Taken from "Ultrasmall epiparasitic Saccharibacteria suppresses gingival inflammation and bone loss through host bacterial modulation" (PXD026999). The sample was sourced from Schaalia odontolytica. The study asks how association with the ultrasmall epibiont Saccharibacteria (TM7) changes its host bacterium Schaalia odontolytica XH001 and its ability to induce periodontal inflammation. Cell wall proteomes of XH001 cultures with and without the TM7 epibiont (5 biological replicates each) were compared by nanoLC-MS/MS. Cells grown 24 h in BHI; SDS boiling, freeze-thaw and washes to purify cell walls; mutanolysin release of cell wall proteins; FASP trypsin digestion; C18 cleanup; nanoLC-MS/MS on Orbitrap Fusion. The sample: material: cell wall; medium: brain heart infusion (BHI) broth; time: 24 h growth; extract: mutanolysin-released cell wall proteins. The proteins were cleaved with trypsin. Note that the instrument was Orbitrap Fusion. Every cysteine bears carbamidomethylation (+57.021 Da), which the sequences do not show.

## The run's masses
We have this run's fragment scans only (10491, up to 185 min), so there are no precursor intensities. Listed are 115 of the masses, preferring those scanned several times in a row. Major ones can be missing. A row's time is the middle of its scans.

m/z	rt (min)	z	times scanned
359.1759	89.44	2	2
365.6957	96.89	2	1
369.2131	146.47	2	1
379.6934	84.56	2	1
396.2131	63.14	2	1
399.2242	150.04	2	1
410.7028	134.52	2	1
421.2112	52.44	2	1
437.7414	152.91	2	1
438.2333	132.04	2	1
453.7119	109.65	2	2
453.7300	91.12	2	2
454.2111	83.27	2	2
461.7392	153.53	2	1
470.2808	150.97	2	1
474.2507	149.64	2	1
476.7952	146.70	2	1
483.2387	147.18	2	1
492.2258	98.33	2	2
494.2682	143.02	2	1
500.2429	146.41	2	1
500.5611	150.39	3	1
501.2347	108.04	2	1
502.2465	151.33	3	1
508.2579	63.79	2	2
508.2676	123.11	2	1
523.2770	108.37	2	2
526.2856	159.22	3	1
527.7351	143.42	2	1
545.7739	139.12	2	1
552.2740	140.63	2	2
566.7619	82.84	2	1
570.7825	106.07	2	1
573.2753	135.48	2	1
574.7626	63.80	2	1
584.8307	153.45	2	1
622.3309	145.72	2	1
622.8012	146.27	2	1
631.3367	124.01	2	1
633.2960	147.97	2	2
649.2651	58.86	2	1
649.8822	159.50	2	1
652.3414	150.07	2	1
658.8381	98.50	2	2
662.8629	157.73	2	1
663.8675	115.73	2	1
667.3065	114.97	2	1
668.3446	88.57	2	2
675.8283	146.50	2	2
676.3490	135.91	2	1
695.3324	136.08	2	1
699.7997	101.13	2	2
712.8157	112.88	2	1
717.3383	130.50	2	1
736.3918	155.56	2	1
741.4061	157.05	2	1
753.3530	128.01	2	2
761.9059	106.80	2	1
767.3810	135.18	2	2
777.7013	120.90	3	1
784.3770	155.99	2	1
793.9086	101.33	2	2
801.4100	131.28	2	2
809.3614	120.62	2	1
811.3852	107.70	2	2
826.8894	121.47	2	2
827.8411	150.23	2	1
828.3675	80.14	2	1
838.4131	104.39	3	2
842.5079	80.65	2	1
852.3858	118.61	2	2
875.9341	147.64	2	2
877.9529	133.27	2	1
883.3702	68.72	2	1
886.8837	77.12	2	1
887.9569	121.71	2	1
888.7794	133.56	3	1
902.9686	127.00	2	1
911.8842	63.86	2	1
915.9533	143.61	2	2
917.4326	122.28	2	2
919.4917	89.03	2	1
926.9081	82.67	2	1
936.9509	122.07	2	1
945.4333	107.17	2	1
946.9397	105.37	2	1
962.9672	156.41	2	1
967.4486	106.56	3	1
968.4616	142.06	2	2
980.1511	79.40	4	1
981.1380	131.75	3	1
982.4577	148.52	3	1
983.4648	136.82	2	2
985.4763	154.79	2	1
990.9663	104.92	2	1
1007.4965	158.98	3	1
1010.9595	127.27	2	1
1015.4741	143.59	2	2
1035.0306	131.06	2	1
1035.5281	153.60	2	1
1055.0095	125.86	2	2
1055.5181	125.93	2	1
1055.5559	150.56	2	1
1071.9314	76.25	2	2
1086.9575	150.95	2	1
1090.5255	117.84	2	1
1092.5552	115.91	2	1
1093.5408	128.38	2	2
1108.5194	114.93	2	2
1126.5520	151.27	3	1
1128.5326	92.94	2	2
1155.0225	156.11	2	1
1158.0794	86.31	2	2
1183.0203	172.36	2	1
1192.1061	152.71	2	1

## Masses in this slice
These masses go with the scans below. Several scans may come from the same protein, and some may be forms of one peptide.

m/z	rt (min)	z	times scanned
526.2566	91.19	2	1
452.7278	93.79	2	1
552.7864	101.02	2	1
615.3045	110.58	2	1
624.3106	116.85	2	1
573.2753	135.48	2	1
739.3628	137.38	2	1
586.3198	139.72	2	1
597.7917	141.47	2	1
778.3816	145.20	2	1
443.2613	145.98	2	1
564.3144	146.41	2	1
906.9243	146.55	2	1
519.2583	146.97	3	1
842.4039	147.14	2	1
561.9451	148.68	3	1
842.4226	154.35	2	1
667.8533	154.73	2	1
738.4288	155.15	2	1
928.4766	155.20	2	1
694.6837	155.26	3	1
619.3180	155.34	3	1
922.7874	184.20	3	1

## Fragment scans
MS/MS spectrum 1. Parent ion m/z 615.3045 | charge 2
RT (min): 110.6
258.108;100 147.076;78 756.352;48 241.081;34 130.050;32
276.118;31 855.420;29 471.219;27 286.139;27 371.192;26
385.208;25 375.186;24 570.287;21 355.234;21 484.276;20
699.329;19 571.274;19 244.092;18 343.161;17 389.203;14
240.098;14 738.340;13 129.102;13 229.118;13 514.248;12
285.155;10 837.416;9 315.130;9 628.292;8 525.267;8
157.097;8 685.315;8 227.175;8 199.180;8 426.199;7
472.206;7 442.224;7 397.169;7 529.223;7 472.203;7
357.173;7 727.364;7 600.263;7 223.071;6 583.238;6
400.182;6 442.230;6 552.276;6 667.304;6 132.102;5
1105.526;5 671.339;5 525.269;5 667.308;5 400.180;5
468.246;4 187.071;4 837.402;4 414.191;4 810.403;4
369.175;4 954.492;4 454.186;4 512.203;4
Peak identities: 147.076 y1 | 276.118 y2 | 375.186 y3 | 157.097 b2 | 285.155 b3 | 400.182 b4 | 471.219 b5 | 570.287 b6 | 685.315 b7 | 756.352 b8 | 855.420 b9 | 954.492 b10 | 130.050 y1-NH3 | 258.108 y2-H2O | 357.173 y3-H2O | 552.276 b6-H2O | 667.304 b7-H2O | 738.340 b8-H2O | 837.416 b9-H2O | 129.102 a2 | 187.071 int(DA) | 229.118 int(VE) | 244.092 int(QD) | 286.139 int(DAV) | 315.130 int(QDA) | 343.161 int(VQD) | 385.208 int(VDAV)
Best hit: GVQDAVDAVVEQ
Probability: 0.99
From: Enolase (eno, A0A2I1HYN2)

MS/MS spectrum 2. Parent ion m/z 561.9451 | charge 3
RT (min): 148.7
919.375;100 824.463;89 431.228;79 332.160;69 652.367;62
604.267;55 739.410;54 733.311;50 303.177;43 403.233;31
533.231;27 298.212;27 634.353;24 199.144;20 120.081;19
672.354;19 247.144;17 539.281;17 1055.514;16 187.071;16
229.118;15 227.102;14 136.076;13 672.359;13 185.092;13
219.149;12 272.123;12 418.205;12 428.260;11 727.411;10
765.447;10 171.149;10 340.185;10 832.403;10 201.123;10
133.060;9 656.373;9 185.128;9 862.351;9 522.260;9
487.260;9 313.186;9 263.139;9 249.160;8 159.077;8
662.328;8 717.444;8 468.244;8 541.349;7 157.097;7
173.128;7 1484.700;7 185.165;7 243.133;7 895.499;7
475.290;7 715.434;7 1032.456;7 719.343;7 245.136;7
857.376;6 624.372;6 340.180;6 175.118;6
Peak identities: 175.118 y1 | 303.177 y2 | 418.205 y3 | 533.231 y4 | 604.267 y5 | 733.311 y6 | 862.351 y7 | 919.375 y8 | 1032.456 y9 | 313.186 b3 | 539.281 b5 | 652.367 b6 | 765.447 b7 | 522.260 b5-NH3 | 634.353 b6-H2O | 624.372 a6 | 340.185 int(PEL)
Best hit: QIAPELIGEEADDQR
Probability: 0.99
From: Enolase (eno, A0A2I1HYN2)

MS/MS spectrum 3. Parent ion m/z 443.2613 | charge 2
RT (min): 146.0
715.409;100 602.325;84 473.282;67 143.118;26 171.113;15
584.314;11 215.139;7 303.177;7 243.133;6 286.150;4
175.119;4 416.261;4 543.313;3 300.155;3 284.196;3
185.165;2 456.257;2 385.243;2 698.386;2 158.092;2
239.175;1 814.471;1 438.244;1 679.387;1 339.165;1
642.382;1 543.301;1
Peak identities: 175.119 y1 | 303.177 y3 | 416.261 y4 | 473.282 y5 | 602.325 y6 | 715.409 y7 | 814.471 y8 | 171.113 b2 | 284.196 b3 | 158.092 y1-NH3 | 286.150 y3-NH3 | 456.257 y5-NH3 | 584.314 y6-H2O | 698.386 y7-NH3 | 143.118 a2 | 215.139 int(IE-CO) | 243.133 int(IE) | 300.155 int(IEG)
Best hit: AVIEGIGAR
Probability: 0.99
From: Enolase (eno, A0A2I1HYN2)

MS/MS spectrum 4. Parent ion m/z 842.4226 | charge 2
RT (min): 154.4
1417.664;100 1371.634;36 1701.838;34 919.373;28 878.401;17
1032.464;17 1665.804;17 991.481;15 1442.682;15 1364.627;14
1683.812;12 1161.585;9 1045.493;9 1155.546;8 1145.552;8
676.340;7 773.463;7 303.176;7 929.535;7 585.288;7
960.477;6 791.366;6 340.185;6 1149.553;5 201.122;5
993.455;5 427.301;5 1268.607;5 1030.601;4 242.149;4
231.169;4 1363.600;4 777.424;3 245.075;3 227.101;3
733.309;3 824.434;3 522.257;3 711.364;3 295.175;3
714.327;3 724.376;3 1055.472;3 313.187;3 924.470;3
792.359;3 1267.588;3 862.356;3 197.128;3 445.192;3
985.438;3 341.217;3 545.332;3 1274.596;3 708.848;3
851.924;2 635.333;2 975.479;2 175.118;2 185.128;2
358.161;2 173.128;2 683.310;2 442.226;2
The same neutral mass as scan 2, in a different charge state, but 6 min later. Recurring here: scan 2's b3, y1, y2, y6, y7, y8 and y9.
Peak identities: 175.118 y1 | 303.176 y2 | 733.309 y6 | 862.356 y7 | 919.373 y8 | 1032.464 y9 | 1145.552 y10 | 1274.596 y11 | 1371.634 y12 | 1442.682 y13 | 242.149 b2 | 313.187 b3 | 295.175 b3-H2O | 522.257 b5-NH3 | 635.333 b6-NH3 | 1364.627 b13-NH3 | 1683.812 precursor | 340.185 int(PEL)
Best hit: QIAPELIGEEADDQR
Probability: 0.90
From: Enolase (eno, A0A2I1HYN2)

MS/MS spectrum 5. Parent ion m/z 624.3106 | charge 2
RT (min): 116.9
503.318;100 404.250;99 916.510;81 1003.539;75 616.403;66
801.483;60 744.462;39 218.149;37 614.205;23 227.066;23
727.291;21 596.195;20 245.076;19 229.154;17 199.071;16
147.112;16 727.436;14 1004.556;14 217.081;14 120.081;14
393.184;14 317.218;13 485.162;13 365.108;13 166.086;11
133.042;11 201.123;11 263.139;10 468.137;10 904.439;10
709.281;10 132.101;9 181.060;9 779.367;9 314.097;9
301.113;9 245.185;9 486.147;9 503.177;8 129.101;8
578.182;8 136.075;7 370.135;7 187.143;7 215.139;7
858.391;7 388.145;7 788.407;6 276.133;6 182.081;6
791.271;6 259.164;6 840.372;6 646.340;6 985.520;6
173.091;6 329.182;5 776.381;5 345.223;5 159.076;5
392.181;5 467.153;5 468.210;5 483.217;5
Peak identities: 147.112 y1 | 218.149 y2 | 317.218 y3 | 404.250 y4 | 503.318 y5 | 616.403 y6 | 744.462 y7 | 801.483 y8 | 916.510 y9 | 1003.539 y10 | 245.076 b2 | 129.101 y1-H2O | 201.123 y2-NH3 | 727.436 y7-NH3 | 985.520 y10-H2O | 227.066 b2-H2O | 314.097 b3-H2O | 486.147 b5-H2O | 614.205 b6-H2O | 727.291 b7-H2O | 217.081 a2 | 301.113 int(N[Deamidated]GQ) | 388.145 int(SN[Deamidated]GQ)
Best hit: EDSN[Deamidated]GQIVSVAK
Probability: 0.99
From: Nicotinate phosphoribosyltransferase (APY09_09775, A0A0V8RQS8)

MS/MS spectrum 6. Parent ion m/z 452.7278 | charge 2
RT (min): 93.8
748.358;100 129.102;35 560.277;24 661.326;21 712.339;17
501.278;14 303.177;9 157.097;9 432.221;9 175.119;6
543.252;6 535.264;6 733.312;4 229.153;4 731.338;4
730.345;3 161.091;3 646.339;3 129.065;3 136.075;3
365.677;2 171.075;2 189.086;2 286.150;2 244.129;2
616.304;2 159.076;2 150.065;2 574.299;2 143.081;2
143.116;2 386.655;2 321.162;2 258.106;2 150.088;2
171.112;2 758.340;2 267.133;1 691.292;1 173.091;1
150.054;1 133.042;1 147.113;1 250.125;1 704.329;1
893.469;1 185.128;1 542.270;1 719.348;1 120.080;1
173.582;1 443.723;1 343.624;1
Peak identities: 175.119 y1 | 303.177 y2 | 432.221 y3 | 560.277 y4 | 661.326 y5 | 748.358 y6 | 157.097 b2 | 244.129 b3 | 286.150 y2-NH3 | 542.270 y4-H2O | 543.252 y4-NH3 | 731.338 y6-NH3 | 365.677 y6-H2O++ | 129.102 a2 | 443.723 precursor-H2O++ | 161.091 int(ST-CO) | 171.075 int(ST-H2O) | 189.086 int(ST) | 258.106 int(QE)
Best hit: GVSTQEQR
Probability: 0.99
From: Small ribosomal subunit protein bS18 (rpsR, A0A2I1HYF1)

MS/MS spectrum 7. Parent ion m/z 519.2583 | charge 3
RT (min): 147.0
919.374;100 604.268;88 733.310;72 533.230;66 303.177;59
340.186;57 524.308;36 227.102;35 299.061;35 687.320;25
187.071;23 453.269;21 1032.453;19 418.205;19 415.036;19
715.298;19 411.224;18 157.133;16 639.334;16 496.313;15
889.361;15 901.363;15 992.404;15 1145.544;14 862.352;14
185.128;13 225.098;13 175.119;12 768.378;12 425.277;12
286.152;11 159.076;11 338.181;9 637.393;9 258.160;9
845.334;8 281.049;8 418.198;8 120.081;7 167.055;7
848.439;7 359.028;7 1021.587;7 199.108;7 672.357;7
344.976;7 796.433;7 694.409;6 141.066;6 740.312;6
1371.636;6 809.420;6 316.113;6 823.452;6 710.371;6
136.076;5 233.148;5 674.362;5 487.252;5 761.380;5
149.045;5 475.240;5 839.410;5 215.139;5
Compared with scan 2, this peptide measures about 128.06 Da lighter. Recurring here: that scan's y2, y3, y4, y5, y6, y7, y8 and y9. Shifted by that mass: that scan's b3 to 185.128 (b2 here), b5 to 411.224 (b4 here), b6 to 524.308 (b5 here), b7 to 637.393 (b6 here).
Peak identities: 175.119 y1 | 303.177 y2 | 418.205 y3 | 533.230 y4 | 604.268 y5 | 733.310 y6 | 862.352 y7 | 919.374 y8 | 1032.453 y9 | 1145.544 y10 | 1371.636 y12 | 185.128 b2 | 411.224 b4 | 524.308 b5 | 637.393 b6 | 694.409 b7 | 823.452 b8 | 286.152 y2-NH3 | 715.298 y6-H2O | 845.334 y7-NH3 | 901.363 y8-H2O | 157.133 a2 | 496.313 a5 | 159.076 int(GE-CO) | 187.071 int(GE) | 199.108 int(PE-CO) | 227.102 int(PE) | 316.113 int(GEE) | 340.186 int(PEL) | 453.269 int(PELI) | 639.334 int(PELIGE)
Best hit: IAPELIGEEADDQR
Probability: 0.99
From: Enolase (eno, A0A2I1HYN2)

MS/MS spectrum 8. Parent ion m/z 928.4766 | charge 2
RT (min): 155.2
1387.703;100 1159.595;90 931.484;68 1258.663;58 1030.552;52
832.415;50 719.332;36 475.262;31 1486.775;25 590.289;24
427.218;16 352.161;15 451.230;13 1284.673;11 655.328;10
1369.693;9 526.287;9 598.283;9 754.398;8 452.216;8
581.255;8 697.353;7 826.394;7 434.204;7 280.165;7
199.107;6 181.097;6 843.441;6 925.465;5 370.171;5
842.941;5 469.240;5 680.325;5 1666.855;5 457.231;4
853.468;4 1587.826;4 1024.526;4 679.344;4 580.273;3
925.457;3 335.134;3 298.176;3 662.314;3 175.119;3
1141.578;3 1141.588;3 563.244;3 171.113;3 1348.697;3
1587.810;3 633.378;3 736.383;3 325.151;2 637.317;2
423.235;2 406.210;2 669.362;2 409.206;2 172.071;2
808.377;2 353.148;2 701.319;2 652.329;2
Peak identities: 175.119 y1 | 475.262 y5 | 590.289 y6 | 719.332 y7 | 832.415 y8 | 931.484 y9 | 1030.552 y10 | 1159.595 y11 | 1258.663 y12 | 1387.703 y13 | 1486.775 y14 | 1587.826 y15 | 842.941 y16++ | 172.071 b2 | 370.171 b4 | 469.240 b5 | 598.283 b6 | 697.353 b7 | 826.394 b8 | 925.465 b9 | 1024.526 b10 | 701.319 y7-H2O | 1141.588 y11-H2O | 1369.693 y13-H2O | 1666.855 y16-H2O | 352.161 b4-H2O | 353.148 b4-NH3 | 451.230 b5-H2O | 452.216 b5-NH3 | 580.273 b6-H2O | 581.255 b6-NH3 | 679.344 b7-H2O | 680.325 b7-NH3 | 808.377 b8-H2O | 171.113 int(PT-CO) | 181.097 int(PT-H2O) | 199.107 int(PT) | 280.165 int(PTV-H2O) | 298.176 int(PTV) | 427.218 int(PTVE) | 457.231 int(VEVE) | 526.287 int(PTVEV) | 655.328 int(PTVEVE) | 843.441 y16++ 13C
Best hit: GNPTVEVEVVLEDGTAAR
Probability: 0.99
From: Enolase (eno, A0A2I1HYN2)

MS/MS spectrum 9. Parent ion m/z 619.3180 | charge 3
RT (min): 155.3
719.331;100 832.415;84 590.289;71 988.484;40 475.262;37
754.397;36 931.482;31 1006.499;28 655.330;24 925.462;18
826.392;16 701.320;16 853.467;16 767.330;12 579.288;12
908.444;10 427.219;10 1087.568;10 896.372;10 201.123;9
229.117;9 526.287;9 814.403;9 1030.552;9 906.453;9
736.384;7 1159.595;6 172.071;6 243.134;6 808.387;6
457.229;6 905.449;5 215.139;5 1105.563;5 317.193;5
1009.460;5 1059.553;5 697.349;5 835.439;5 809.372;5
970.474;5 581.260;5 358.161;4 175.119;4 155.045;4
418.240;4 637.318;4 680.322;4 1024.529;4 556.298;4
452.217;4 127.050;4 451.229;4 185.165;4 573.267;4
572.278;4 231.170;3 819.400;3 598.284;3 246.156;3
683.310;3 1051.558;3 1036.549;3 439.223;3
The same neutral mass as scan 8, in a different charge state and at about the same time. Recurring here: scan 8's y1, y5, y6, y7, y8, y9, y10 and y11.
Peak identities: 175.119 y1 | 246.156 y2 | 317.193 y3 | 418.240 y4 | 475.262 y5 | 590.289 y6 | 719.331 y7 | 832.415 y8 | 931.482 y9 | 1030.552 y10 | 1159.595 y11 | 172.071 b2 | 598.284 b6 | 697.349 b7 | 826.392 b8 | 925.462 b9 | 1024.529 b10 | 572.278 y6-H2O | 573.267 y6-NH3 | 701.320 y7-H2O | 814.403 y8-H2O | 155.045 b2-NH3 | 451.229 b5-H2O | 452.217 b5-NH3 | 581.260 b6-NH3 | 680.322 b7-NH3 | 808.387 b8-H2O | 809.372 b8-NH3 | 201.123 int(TV) | 215.139 int(LE-CO) | 229.117 int(VE) | 243.134 int(LE) | 358.161 int(EVE) | 427.219 int(PTVE) | 457.229 int(VEVE) | 526.287 int(PTVEV) | 655.330 int(PTVEVE)
Best hit: GNPTVEVEVVLEDGTAAR
Probability: 0.99
From: Enolase (eno, A0A2I1HYN2)

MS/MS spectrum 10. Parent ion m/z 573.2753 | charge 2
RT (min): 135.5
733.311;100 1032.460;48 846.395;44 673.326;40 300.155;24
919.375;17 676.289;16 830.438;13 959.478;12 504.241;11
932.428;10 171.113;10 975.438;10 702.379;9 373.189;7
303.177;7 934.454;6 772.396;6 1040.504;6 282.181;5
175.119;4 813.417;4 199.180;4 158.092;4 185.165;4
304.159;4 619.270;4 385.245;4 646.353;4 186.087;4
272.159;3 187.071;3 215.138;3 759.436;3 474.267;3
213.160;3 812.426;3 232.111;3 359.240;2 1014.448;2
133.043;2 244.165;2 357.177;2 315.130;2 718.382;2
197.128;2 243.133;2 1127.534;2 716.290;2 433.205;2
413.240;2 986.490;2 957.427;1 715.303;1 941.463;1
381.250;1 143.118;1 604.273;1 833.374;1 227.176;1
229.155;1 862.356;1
Compared with scan 7, the neutral mass is about 410.22 Da lighter. Recurring here: that scan's y1, y2, y5, y6, y7, y8 and y9. Moved by the same mass: scan 7's b6 to 227.176 (b2 here), b8 to 413.240 (b4 here).
Peak identities: 175.119 y1 | 303.177 y2 | 604.273 y5 | 733.311 y6 | 862.356 y7 | 919.375 y8 | 1032.460 y9 | 227.176 b2 | 413.240 b4 | 158.092 y1-NH3 | 715.303 y6-H2O | 716.290 y6-NH3 | 1014.448 y9-H2O | 199.180 a2 | 385.245 a4 | 300.155 int(IGE)
Best hit: LIGEEADDQR
Probability: 0.99
From: Enolase (eno, A0A2I1HYN2)

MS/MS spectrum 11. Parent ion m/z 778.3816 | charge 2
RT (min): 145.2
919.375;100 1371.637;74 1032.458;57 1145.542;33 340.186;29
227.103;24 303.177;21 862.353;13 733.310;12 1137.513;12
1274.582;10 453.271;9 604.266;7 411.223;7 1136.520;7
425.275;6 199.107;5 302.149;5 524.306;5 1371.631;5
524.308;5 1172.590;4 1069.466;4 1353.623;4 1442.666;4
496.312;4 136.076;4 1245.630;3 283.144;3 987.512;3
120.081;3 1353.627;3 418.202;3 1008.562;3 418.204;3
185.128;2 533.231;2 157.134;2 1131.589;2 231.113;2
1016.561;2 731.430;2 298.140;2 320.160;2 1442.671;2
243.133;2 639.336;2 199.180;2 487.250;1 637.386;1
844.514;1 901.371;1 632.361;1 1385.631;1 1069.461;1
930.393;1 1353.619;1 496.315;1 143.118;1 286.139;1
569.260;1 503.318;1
Same neutral mass as scan 7, in a different charge state, but 2 min earlier. Shared peaks include scan 7's y4, y5, y6, y7, y8, y9, y10 and y12.
Peak identities: 303.177 y2 | 418.204 y3 | 533.231 y4 | 604.266 y5 | 733.310 y6 | 862.353 y7 | 919.375 y8 | 1032.458 y9 | 1145.542 y10 | 1274.582 y11 | 1371.637 y12 | 1442.671 y13 | 185.128 b2 | 411.223 b4 | 524.308 b5 | 637.386 b6 | 901.371 y8-H2O | 1353.627 y12-H2O | 157.134 a2 | 496.312 a5 | 199.107 int(PE-CO) | 227.103 int(PE) | 243.133 int(EL) | 298.140 int(APE) | 340.186 int(PEL) | 453.271 int(PELI) | 639.336 int(PELIGE)
Best hit: IAPELIGEEADDQR
Probability: 0.99
From: Enolase (eno, A0A2I1HYN2)

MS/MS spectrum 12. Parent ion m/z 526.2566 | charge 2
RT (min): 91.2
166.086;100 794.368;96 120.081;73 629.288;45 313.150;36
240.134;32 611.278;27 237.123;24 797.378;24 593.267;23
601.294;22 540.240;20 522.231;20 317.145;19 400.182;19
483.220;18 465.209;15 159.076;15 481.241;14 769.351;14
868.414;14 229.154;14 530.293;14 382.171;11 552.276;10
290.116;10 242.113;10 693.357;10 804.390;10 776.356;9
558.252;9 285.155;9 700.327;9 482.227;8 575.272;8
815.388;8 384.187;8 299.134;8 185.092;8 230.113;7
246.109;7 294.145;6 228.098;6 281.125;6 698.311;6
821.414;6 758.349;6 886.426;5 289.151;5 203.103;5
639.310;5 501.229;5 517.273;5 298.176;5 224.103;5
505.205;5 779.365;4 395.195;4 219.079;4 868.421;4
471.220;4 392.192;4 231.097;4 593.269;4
Peak identities: 166.086 y1 | 237.123 y2 | 294.145 y3 | 395.195 y4 | 482.227 y5 | 794.368 y9 | 159.076 b2 | 815.388 b10 | 886.426 b11 | 776.356 y9-H2O | 240.134 b3-H2O | 481.241 b6-H2O | 552.276 b7-H2O | 639.310 b8-H2O | 797.378 b10-H2O | 868.414 b11-H2O | 185.092 int(PS) | 224.103 int(PSG-H2O) | 228.098 int(STG-H2O) | 230.113 int(TGA) | 242.113 int(PSG) | 246.109 int(STG) | 313.150 int(PSGA) | 317.145 int(GAST) | 400.182 int(PSGAS) | 501.229 int(PSGAST) | 120.081 F immonium
Best hit: ASVPSGASTGAF
Probability: 0.99
From: Enolase (eno, A0A2I1HYN2)

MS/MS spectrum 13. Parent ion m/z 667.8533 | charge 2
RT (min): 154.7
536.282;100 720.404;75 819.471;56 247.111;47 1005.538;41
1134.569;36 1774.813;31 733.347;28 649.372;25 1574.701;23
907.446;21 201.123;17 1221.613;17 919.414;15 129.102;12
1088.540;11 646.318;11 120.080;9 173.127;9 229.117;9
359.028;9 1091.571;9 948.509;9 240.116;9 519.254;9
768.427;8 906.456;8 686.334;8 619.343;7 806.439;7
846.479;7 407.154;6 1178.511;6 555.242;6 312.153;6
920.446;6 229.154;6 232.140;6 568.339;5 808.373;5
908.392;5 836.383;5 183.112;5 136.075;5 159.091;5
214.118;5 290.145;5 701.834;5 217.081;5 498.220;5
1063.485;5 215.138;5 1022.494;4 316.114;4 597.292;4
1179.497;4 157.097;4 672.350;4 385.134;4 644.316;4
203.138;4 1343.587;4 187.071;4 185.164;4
Peak identities: 536.282 y4 | 649.372 y5 | 720.404 y6 | 819.471 y7 | 948.509 y8 | 1005.538 y9 | 1134.569 y10 | 1221.613 y11 | 201.123 b2 | 686.334 b7 | 519.254 y4-NH3 | 183.112 b2-H2O | 312.153 b3-H2O | 498.220 b5-H2O | 597.292 b6-H2O | 173.127 a2 | 187.071 int(EG) | 217.081 int(SE) | 229.117 int(EV) | 316.114 int(EGE) | 136.075 Y immonium
Best hit: LSEGEVAIPTRY
Probability: 0.99
From: Nicotinate phosphoribosyltransferase (APY09_09775, A0A0V8RQS8)

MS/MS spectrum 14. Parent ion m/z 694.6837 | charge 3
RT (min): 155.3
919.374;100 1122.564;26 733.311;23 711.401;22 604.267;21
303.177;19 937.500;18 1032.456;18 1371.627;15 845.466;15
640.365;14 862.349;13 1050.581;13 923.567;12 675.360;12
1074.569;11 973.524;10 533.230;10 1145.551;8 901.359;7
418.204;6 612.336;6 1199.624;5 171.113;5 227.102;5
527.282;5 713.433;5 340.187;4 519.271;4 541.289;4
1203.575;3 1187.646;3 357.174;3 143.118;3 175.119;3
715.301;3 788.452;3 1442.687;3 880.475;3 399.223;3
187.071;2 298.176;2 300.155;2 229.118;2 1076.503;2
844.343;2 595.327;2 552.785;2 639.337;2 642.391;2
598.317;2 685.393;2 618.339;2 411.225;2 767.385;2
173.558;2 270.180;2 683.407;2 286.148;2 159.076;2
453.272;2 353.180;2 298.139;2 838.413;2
Against scan 4, this peptide measures about 398.20 Da heavier. The peaks in common include that scan's y1, y2, y6, y7, y8, y9, y10 and y12. Shifted by that mass: scan 4's b3 to 711.401 (b7 here).
Peak identities: 175.119 y1 | 303.177 y2 | 418.204 y3 | 533.230 y4 | 604.267 y5 | 733.311 y6 | 862.349 y7 | 919.374 y8 | 1032.456 y9 | 1145.551 y10 | 1371.627 y12 | 171.113 b2 | 270.180 b3 | 399.223 b4 | 527.282 b5 | 640.365 b6 | 711.401 b7 | 937.500 b9 | 1050.581 b10 | 286.148 y2-NH3 | 715.301 y6-H2O | 844.343 y7-H2O | 901.359 y8-H2O | 143.118 a2 | 683.407 a7 | 159.076 int(GE-CO) | 187.071 int(GE) | 227.102 int(PE) | 229.118 int(VE) | 298.139 int(APE) | 300.155 int(IGE) | 340.187 int(PEL) | 357.174 int(VEQ) | 411.225 int(IAPE) | 453.272 int(PELI) | 639.337 int(PELIGE)
Best hit: AVVEQIAPELIGEEADDQR
Probability: 0.99
From: Enolase (eno, A0A2I1HYN2)

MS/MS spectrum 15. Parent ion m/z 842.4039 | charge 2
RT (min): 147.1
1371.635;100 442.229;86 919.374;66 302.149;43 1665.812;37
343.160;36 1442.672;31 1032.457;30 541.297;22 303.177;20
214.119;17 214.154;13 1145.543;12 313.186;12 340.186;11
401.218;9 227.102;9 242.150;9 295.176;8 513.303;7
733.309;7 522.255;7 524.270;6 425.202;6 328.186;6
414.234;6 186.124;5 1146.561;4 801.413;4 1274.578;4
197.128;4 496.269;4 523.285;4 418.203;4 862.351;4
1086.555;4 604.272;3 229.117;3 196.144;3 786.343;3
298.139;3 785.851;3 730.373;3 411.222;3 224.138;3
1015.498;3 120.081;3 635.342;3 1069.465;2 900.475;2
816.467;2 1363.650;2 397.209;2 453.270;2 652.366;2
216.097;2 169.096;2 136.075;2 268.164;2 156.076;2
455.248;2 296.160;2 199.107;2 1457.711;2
The same neutral mass as scan 2, at another charge, but 2 min earlier. Recurring here: that scan's b6, y2, y3, y5, y6, y7, y8 and y9.
Peak identities: 303.177 y2 | 418.203 y3 | 604.272 y5 | 733.309 y6 | 862.351 y7 | 919.374 y8 | 1032.457 y9 | 1145.543 y10 | 1274.578 y11 | 1371.635 y12 | 1442.672 y13 | 242.150 b2 | 313.186 b3 | 652.366 b6 | 224.138 b2-H2O | 295.176 b3-H2O | 296.160 b3-NH3 | 522.255 b5-NH3 | 635.342 b6-NH3 | 214.154 a2 | 169.096 int(AP) | 199.107 int(PE-CO) | 227.102 int(PE) | 298.139 int(APE) | 340.186 int(PEL) | 411.222 int(IAPE) | 453.270 int(PELI)
Best hit: QIAPELIGEEADDQR
Probability: 0.90
From: Enolase (eno, A0A2I1HYN2)

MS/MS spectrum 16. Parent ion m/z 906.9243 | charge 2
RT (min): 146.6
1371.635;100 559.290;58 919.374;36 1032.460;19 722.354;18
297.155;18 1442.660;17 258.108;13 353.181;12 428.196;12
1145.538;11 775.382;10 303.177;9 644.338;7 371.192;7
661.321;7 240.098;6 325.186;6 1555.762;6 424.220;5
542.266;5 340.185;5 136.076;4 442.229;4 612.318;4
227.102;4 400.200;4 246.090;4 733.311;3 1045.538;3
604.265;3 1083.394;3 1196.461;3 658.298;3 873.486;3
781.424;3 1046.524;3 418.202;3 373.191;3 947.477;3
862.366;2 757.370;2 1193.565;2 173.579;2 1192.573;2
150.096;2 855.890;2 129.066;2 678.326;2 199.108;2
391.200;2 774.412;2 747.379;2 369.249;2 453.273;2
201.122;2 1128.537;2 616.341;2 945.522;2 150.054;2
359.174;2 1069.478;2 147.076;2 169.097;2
Relative to scan 4, this peptide measures about 129.00 Da heavier. Recurring here: that scan's y2, y6, y7, y8, y9, y10, y12 and y13.
Peak identities: 303.177 y2 | 418.202 y3 | 604.265 y5 | 733.311 y6 | 862.366 y7 | 919.374 y8 | 1032.460 y9 | 1145.538 y10 | 1371.635 y12 | 1442.660 y13 | 1555.762 y14 | 258.108 b2 | 371.192 b3 | 442.229 b4 | 400.200 y3-H2O | 240.098 b2-H2O | 353.181 b3-H2O | 424.220 b4-H2O | 1192.573 b11-NH3 | 169.097 int(AP) | 199.108 int(PE-CO) | 227.102 int(PE) | 340.185 int(PEL) | 453.273 int(PELI)
Best hit: EQIAPELIGEEADDQR
Probability: 0.90
From: Enolase (eno, A0A2I1HYN2)

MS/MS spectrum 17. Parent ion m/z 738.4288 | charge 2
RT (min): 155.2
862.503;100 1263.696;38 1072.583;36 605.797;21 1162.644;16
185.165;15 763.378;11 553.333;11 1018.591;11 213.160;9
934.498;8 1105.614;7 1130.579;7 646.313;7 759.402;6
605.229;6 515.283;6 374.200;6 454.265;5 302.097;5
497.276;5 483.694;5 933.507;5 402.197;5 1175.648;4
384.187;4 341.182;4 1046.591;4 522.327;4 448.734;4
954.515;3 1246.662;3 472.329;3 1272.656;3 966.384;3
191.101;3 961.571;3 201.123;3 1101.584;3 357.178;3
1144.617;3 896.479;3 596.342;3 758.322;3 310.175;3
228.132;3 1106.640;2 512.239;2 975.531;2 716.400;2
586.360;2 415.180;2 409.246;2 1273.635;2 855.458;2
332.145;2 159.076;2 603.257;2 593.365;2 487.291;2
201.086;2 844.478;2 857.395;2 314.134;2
Peak identities: 310.175 y2 | 409.246 y3 | 522.327 y4 | 593.365 y5 | 862.503 y8 | 961.571 y9 | 1018.591 y10 | 1105.614 y11 | 1162.644 y12 | 1263.696 y13 | 213.160 b2 | 515.283 b6 | 954.515 b11 | 1246.662 y13-NH3 | 497.276 b6-H2O | 596.342 b7-H2O | 185.165 a2 | 487.291 a6 | 159.076 int(TG) | 201.123 int(VT) | 341.182 int(SGVP) | 454.265 int(PTAAL) | 553.333 int(PTAALV)
Best hit: LVTGSGVPTAALVYK
Probability: 0.99
From: Nicotinate phosphoribosyltransferase (APY09_09775, A0A0V8RQS8)

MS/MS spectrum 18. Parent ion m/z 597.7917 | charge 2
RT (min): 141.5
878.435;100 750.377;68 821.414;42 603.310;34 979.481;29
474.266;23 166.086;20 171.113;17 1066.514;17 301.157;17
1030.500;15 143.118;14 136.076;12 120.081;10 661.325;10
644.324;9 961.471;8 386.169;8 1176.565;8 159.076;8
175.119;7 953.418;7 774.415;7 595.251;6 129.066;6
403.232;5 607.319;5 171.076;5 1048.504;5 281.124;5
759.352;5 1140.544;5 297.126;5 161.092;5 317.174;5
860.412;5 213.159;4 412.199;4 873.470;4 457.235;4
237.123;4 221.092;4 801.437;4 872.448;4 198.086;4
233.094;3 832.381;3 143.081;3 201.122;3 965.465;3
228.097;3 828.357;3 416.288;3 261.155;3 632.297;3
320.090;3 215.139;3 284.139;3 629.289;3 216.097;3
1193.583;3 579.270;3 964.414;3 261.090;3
Peak identities: 175.119 y1 | 403.232 y3 | 474.266 y4 | 603.310 y5 | 750.377 y6 | 821.414 y7 | 878.435 y8 | 979.481 y9 | 1066.514 y10 | 129.066 b2 | 216.097 b3 | 457.235 y4-NH3 | 961.471 y9-H2O | 1048.504 y10-H2O | 198.086 b3-H2O | 143.118 int(AV-CO) | 159.076 int(AS) | 171.113 int(AV) | 120.081 F immonium
Best hit: GASTGAFEAVER
Probability: 0.99
From: Enolase (eno, A0A2I1HYN2)

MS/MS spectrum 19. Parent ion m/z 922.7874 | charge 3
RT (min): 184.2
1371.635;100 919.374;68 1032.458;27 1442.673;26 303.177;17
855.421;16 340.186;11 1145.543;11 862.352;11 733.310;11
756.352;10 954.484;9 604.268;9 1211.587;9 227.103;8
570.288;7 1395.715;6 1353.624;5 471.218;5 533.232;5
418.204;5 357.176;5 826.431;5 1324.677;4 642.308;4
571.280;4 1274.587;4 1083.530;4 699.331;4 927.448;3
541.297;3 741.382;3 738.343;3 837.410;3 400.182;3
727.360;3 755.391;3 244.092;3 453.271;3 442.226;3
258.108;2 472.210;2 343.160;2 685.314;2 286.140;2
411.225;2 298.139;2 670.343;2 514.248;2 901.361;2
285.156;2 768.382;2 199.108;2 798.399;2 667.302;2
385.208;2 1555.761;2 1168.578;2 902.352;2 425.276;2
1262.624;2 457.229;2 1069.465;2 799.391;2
Against scan 14, this peptide measures about 684.31 Da heavier. Recurring here: scan 14's y4, y5, y6, y7, y8, y9, y10 and y12. Moved by the same mass: scan 14's b2 to 855.421 (b9 here), b3 to 954.484 (b10 here), b4 to 1083.530 (b11 here), b5 to 1211.587 (b12 here), b6 to 1324.677 (b13 here).
Peak identities: 303.177 y2 | 418.204 y3 | 533.232 y4 | 604.268 y5 | 733.310 y6 | 862.352 y7 | 919.374 y8 | 1032.458 y9 | 1145.543 y10 | 1274.587 y11 | 1371.635 y12 | 1442.673 y13 | 1555.761 y14 | 285.156 b3 | 400.182 b4 | 471.218 b5 | 570.288 b6 | 685.314 b7 | 756.352 b8 | 855.421 b9 | 954.484 b10 | 1083.530 b11 | 1211.587 b12 | 1324.677 b13 | 1395.715 b14 | 901.361 y8-H2O | 902.352 y8-NH3 | 1353.624 y12-H2O | 667.302 b7-H2O | 738.343 b8-H2O | 837.410 b9-H2O | 199.108 int(PE-CO) | 227.103 int(PE) | 244.092 int(QD) | 258.108 int(EQ) | 286.140 int(DAV) | 298.139 int(APE) | 340.186 int(PEL) | 343.160 int(VQD) | 357.176 int(VEQ) | 385.208 int(VDAV) | 411.225 int(IAPE) | 442.226 int(EQIA) | 453.271 int(PELI)
Best hit: GVQDAVDAVVEQIAPELIGEEADDQR
Probability: 0.99
From: Enolase (eno, A0A2I1HYN2)

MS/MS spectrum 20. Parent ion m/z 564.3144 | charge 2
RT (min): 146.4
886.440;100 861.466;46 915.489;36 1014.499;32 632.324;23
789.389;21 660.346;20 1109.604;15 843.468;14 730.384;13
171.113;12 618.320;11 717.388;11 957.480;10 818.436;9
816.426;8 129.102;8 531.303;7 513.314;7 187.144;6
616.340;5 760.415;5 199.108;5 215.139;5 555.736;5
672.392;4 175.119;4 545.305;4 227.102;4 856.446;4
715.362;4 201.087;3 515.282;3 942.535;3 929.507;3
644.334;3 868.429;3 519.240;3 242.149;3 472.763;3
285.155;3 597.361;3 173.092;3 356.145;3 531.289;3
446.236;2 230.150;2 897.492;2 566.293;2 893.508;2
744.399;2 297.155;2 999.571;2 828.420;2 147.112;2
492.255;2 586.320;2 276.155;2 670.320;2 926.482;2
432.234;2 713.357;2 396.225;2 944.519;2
Peak identities: 175.119 y1 | 446.236 y4 | 545.305 y5 | 616.340 y6 | 730.384 y7 | 843.468 y8 | 942.535 y9 | 285.155 b3 | 713.357 y7-NH3 | 566.293 b6-NH3
Best hit: QGVINAVEAAR
Probability: 0.90
From: Nicotinate phosphoribosyltransferase (APY09_09775, A0A0V8RQS8)

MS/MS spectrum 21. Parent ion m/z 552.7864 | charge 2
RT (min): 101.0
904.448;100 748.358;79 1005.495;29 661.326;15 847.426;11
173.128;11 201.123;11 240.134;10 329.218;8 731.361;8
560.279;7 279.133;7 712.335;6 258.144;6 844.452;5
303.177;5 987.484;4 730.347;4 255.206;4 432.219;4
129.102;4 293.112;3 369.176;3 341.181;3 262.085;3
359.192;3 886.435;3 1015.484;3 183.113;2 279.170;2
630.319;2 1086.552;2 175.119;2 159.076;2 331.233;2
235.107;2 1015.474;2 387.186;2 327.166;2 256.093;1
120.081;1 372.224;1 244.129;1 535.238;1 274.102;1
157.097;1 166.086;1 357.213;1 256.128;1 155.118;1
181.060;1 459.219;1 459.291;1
Relative to scan 6, the neutral mass is about 200.12 Da heavier. The peaks in common include that scan's y1, y2, y3, y4, y5 and y6. Shifted by that mass: that scan's b2 to 357.213 (b4 here).
Peak identities: 175.119 y1 | 303.177 y2 | 432.219 y3 | 560.279 y4 | 661.326 y5 | 748.358 y6 | 847.426 y7 | 904.448 y8 | 1005.495 y9 | 201.123 b2 | 258.144 b3 | 357.213 b4 | 730.347 y6-H2O | 886.435 y8-H2O | 987.484 y9-H2O | 183.113 b2-H2O | 240.134 b3-H2O | 173.128 a2 | 329.218 a4 | 129.102 int(GV-CO) | 157.097 int(GV) | 159.076 int(TG) | 244.129 int(GVS)
Best hit: VTGVSTQEQR
Probability: 0.99
From: Small ribosomal subunit protein bS18 (rpsR, A0A2I1HYF1)

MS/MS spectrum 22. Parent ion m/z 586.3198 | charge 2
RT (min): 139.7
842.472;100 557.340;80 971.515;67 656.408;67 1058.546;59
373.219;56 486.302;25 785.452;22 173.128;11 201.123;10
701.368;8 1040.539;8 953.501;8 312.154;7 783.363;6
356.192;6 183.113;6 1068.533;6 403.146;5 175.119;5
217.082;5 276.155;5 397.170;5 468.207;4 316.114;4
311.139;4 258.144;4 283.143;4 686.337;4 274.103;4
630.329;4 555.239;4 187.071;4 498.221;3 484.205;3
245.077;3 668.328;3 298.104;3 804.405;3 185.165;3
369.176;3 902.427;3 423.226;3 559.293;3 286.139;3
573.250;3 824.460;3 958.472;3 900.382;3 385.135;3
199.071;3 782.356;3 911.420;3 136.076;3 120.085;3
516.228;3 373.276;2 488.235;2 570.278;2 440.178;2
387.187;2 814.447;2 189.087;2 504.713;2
Against scan 13, the neutral mass is about 163.07 Da lighter. Shared peaks include that scan's b2 and b7. Moved by the same mass: scan 13's y4 to 373.219 (y3 here), y5 to 486.302 (y4 here), y6 to 557.340 (y5 here), y7 to 656.408 (y6 here), y8 to 785.452 (y7 here).
Peak identities: 175.119 y1 | 373.219 y3 | 486.302 y4 | 557.340 y5 | 656.408 y6 | 785.452 y7 | 842.472 y8 | 971.515 y9 | 1058.546 y10 | 201.123 b2 | 387.187 b4 | 516.228 b5 | 686.337 b7 | 356.192 y3-NH3 | 824.460 y8-H2O | 953.501 y9-H2O | 1040.539 y10-H2O | 183.113 b2-H2O | 312.154 b3-H2O | 369.176 b4-H2O | 498.221 b5-H2O | 668.328 b7-H2O | 173.128 a2 | 488.235 a5 | 187.071 int(EG) | 189.087 int(SE-CO) | 199.071 int(SE-H2O) | 217.082 int(SE) | 274.103 int(SEG) | 286.139 int(GEV) | 298.104 int(EGE-H2O) | 316.114 int(EGE) | 403.146 int(SEGE)
Best hit: LSEGEVAIPTR
Probability: 0.99
From: Nicotinate phosphoribosyltransferase (APY09_09775, A0A0V8RQS8)

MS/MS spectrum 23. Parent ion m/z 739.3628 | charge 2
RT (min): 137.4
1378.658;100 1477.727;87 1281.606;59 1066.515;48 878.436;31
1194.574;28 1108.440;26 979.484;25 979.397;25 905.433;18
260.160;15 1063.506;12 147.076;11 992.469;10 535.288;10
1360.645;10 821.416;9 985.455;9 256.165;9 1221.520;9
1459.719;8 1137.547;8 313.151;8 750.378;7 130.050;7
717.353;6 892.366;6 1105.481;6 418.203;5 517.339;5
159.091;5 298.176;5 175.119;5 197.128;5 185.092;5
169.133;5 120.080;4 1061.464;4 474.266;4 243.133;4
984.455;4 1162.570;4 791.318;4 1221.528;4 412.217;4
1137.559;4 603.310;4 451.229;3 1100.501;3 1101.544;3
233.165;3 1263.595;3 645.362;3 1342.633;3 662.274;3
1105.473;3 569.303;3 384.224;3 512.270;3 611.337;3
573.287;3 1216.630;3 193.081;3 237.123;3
Relative to scan 18, this peptide measures about 283.14 Da heavier. Recurring here: that scan's y1, y4, y5, y6, y7, y8, y9 and y10. Shifted by that mass: scan 18's b2 to 412.217 (b5 here).
Peak identities: 175.119 y1 | 474.266 y4 | 603.310 y5 | 750.378 y6 | 821.416 y7 | 878.436 y8 | 979.484 y9 | 1066.515 y10 | 1137.559 y11 | 1194.574 y12 | 1281.606 y13 | 1378.658 y14 | 197.128 b2 | 412.217 b5 | 1263.595 y13-H2O | 1360.645 y14-H2O | 169.133 a2 | 256.165 a3 | 384.224 a5 | 1477.727 precursor | 185.092 int(PS) | 313.151 int(PSGA) | 120.080 F immonium
Best hit: VPSGASTGAFEAVER
Probability: 0.90
From: Enolase (eno, A0A2I1HYN2)

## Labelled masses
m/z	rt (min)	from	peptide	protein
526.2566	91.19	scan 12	ASVPSGASTGAF	eno
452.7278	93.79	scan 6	GVSTQEQR	rpsR
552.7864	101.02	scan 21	VTGVSTQEQR	rpsR
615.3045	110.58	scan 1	GVQDAVDAVVEQ	eno
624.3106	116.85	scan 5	EDSN[Deamidated]GQIVSVAK	Nicotinate phosphoribosyltransferase (A0A0V8RQS8)
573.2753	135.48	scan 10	LIGEEADDQR	eno
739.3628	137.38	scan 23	VPSGASTGAFEAVER	eno
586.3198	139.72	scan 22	LSEGEVAIPTR	Nicotinate phosphoribosyltransferase (A0A0V8RQS8)
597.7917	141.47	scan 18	GASTGAFEAVER	eno
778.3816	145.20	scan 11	IAPELIGEEADDQR	eno
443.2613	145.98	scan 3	AVIEGIGAR	eno
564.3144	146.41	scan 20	QGVINAVEAAR	Nicotinate phosphoribosyltransferase (A0A0V8RQS8)
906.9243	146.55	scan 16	EQIAPELIGEEADDQR	eno
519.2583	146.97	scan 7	IAPELIGEEADDQR	eno
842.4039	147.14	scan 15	QIAPELIGEEADDQR	eno
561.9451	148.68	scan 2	QIAPELIGEEADDQR	eno
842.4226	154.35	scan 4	QIAPELIGEEADDQR	eno
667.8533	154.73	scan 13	LSEGEVAIPTRY	Nicotinate phosphoribosyltransferase (A0A0V8RQS8)
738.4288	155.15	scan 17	LVTGSGVPTAALVYK	Nicotinate phosphoribosyltransferase (A0A0V8RQS8)
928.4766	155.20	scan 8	GNPTVEVEVVLEDGTAAR	eno
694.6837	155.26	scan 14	AVVEQIAPELIGEEADDQR	eno
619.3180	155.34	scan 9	GNPTVEVEVVLEDGTAAR	eno
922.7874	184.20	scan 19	GVQDAVDAVVEQIAPELIGEEADDQR	eno

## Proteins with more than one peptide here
- Scans 1, 2, 3, 4, 7, 8, 9, 10, 11, 12, 14, 15, 16, 18, 19 and 23: 12 peptides of Enolase (eno, A0A2I1HYN2). These scans cover residues 23-31, 38-72 and 84-109 of its 446 residues.
- Scans 5, 13, 17, 20 and 22: 5 peptides of Nicotinate phosphoribosyltransferase (APY09_09775, A0A0V8RQS8). These scans cover residues 236-246, 311-325, 330-341 and 432-443 of its 447 residues.
- Scans 6 and 21: 2 peptides of Small ribosomal subunit protein bS18 (rpsR, A0A2I1HYF1). These scans cover residues 49-58 of its 80 residues.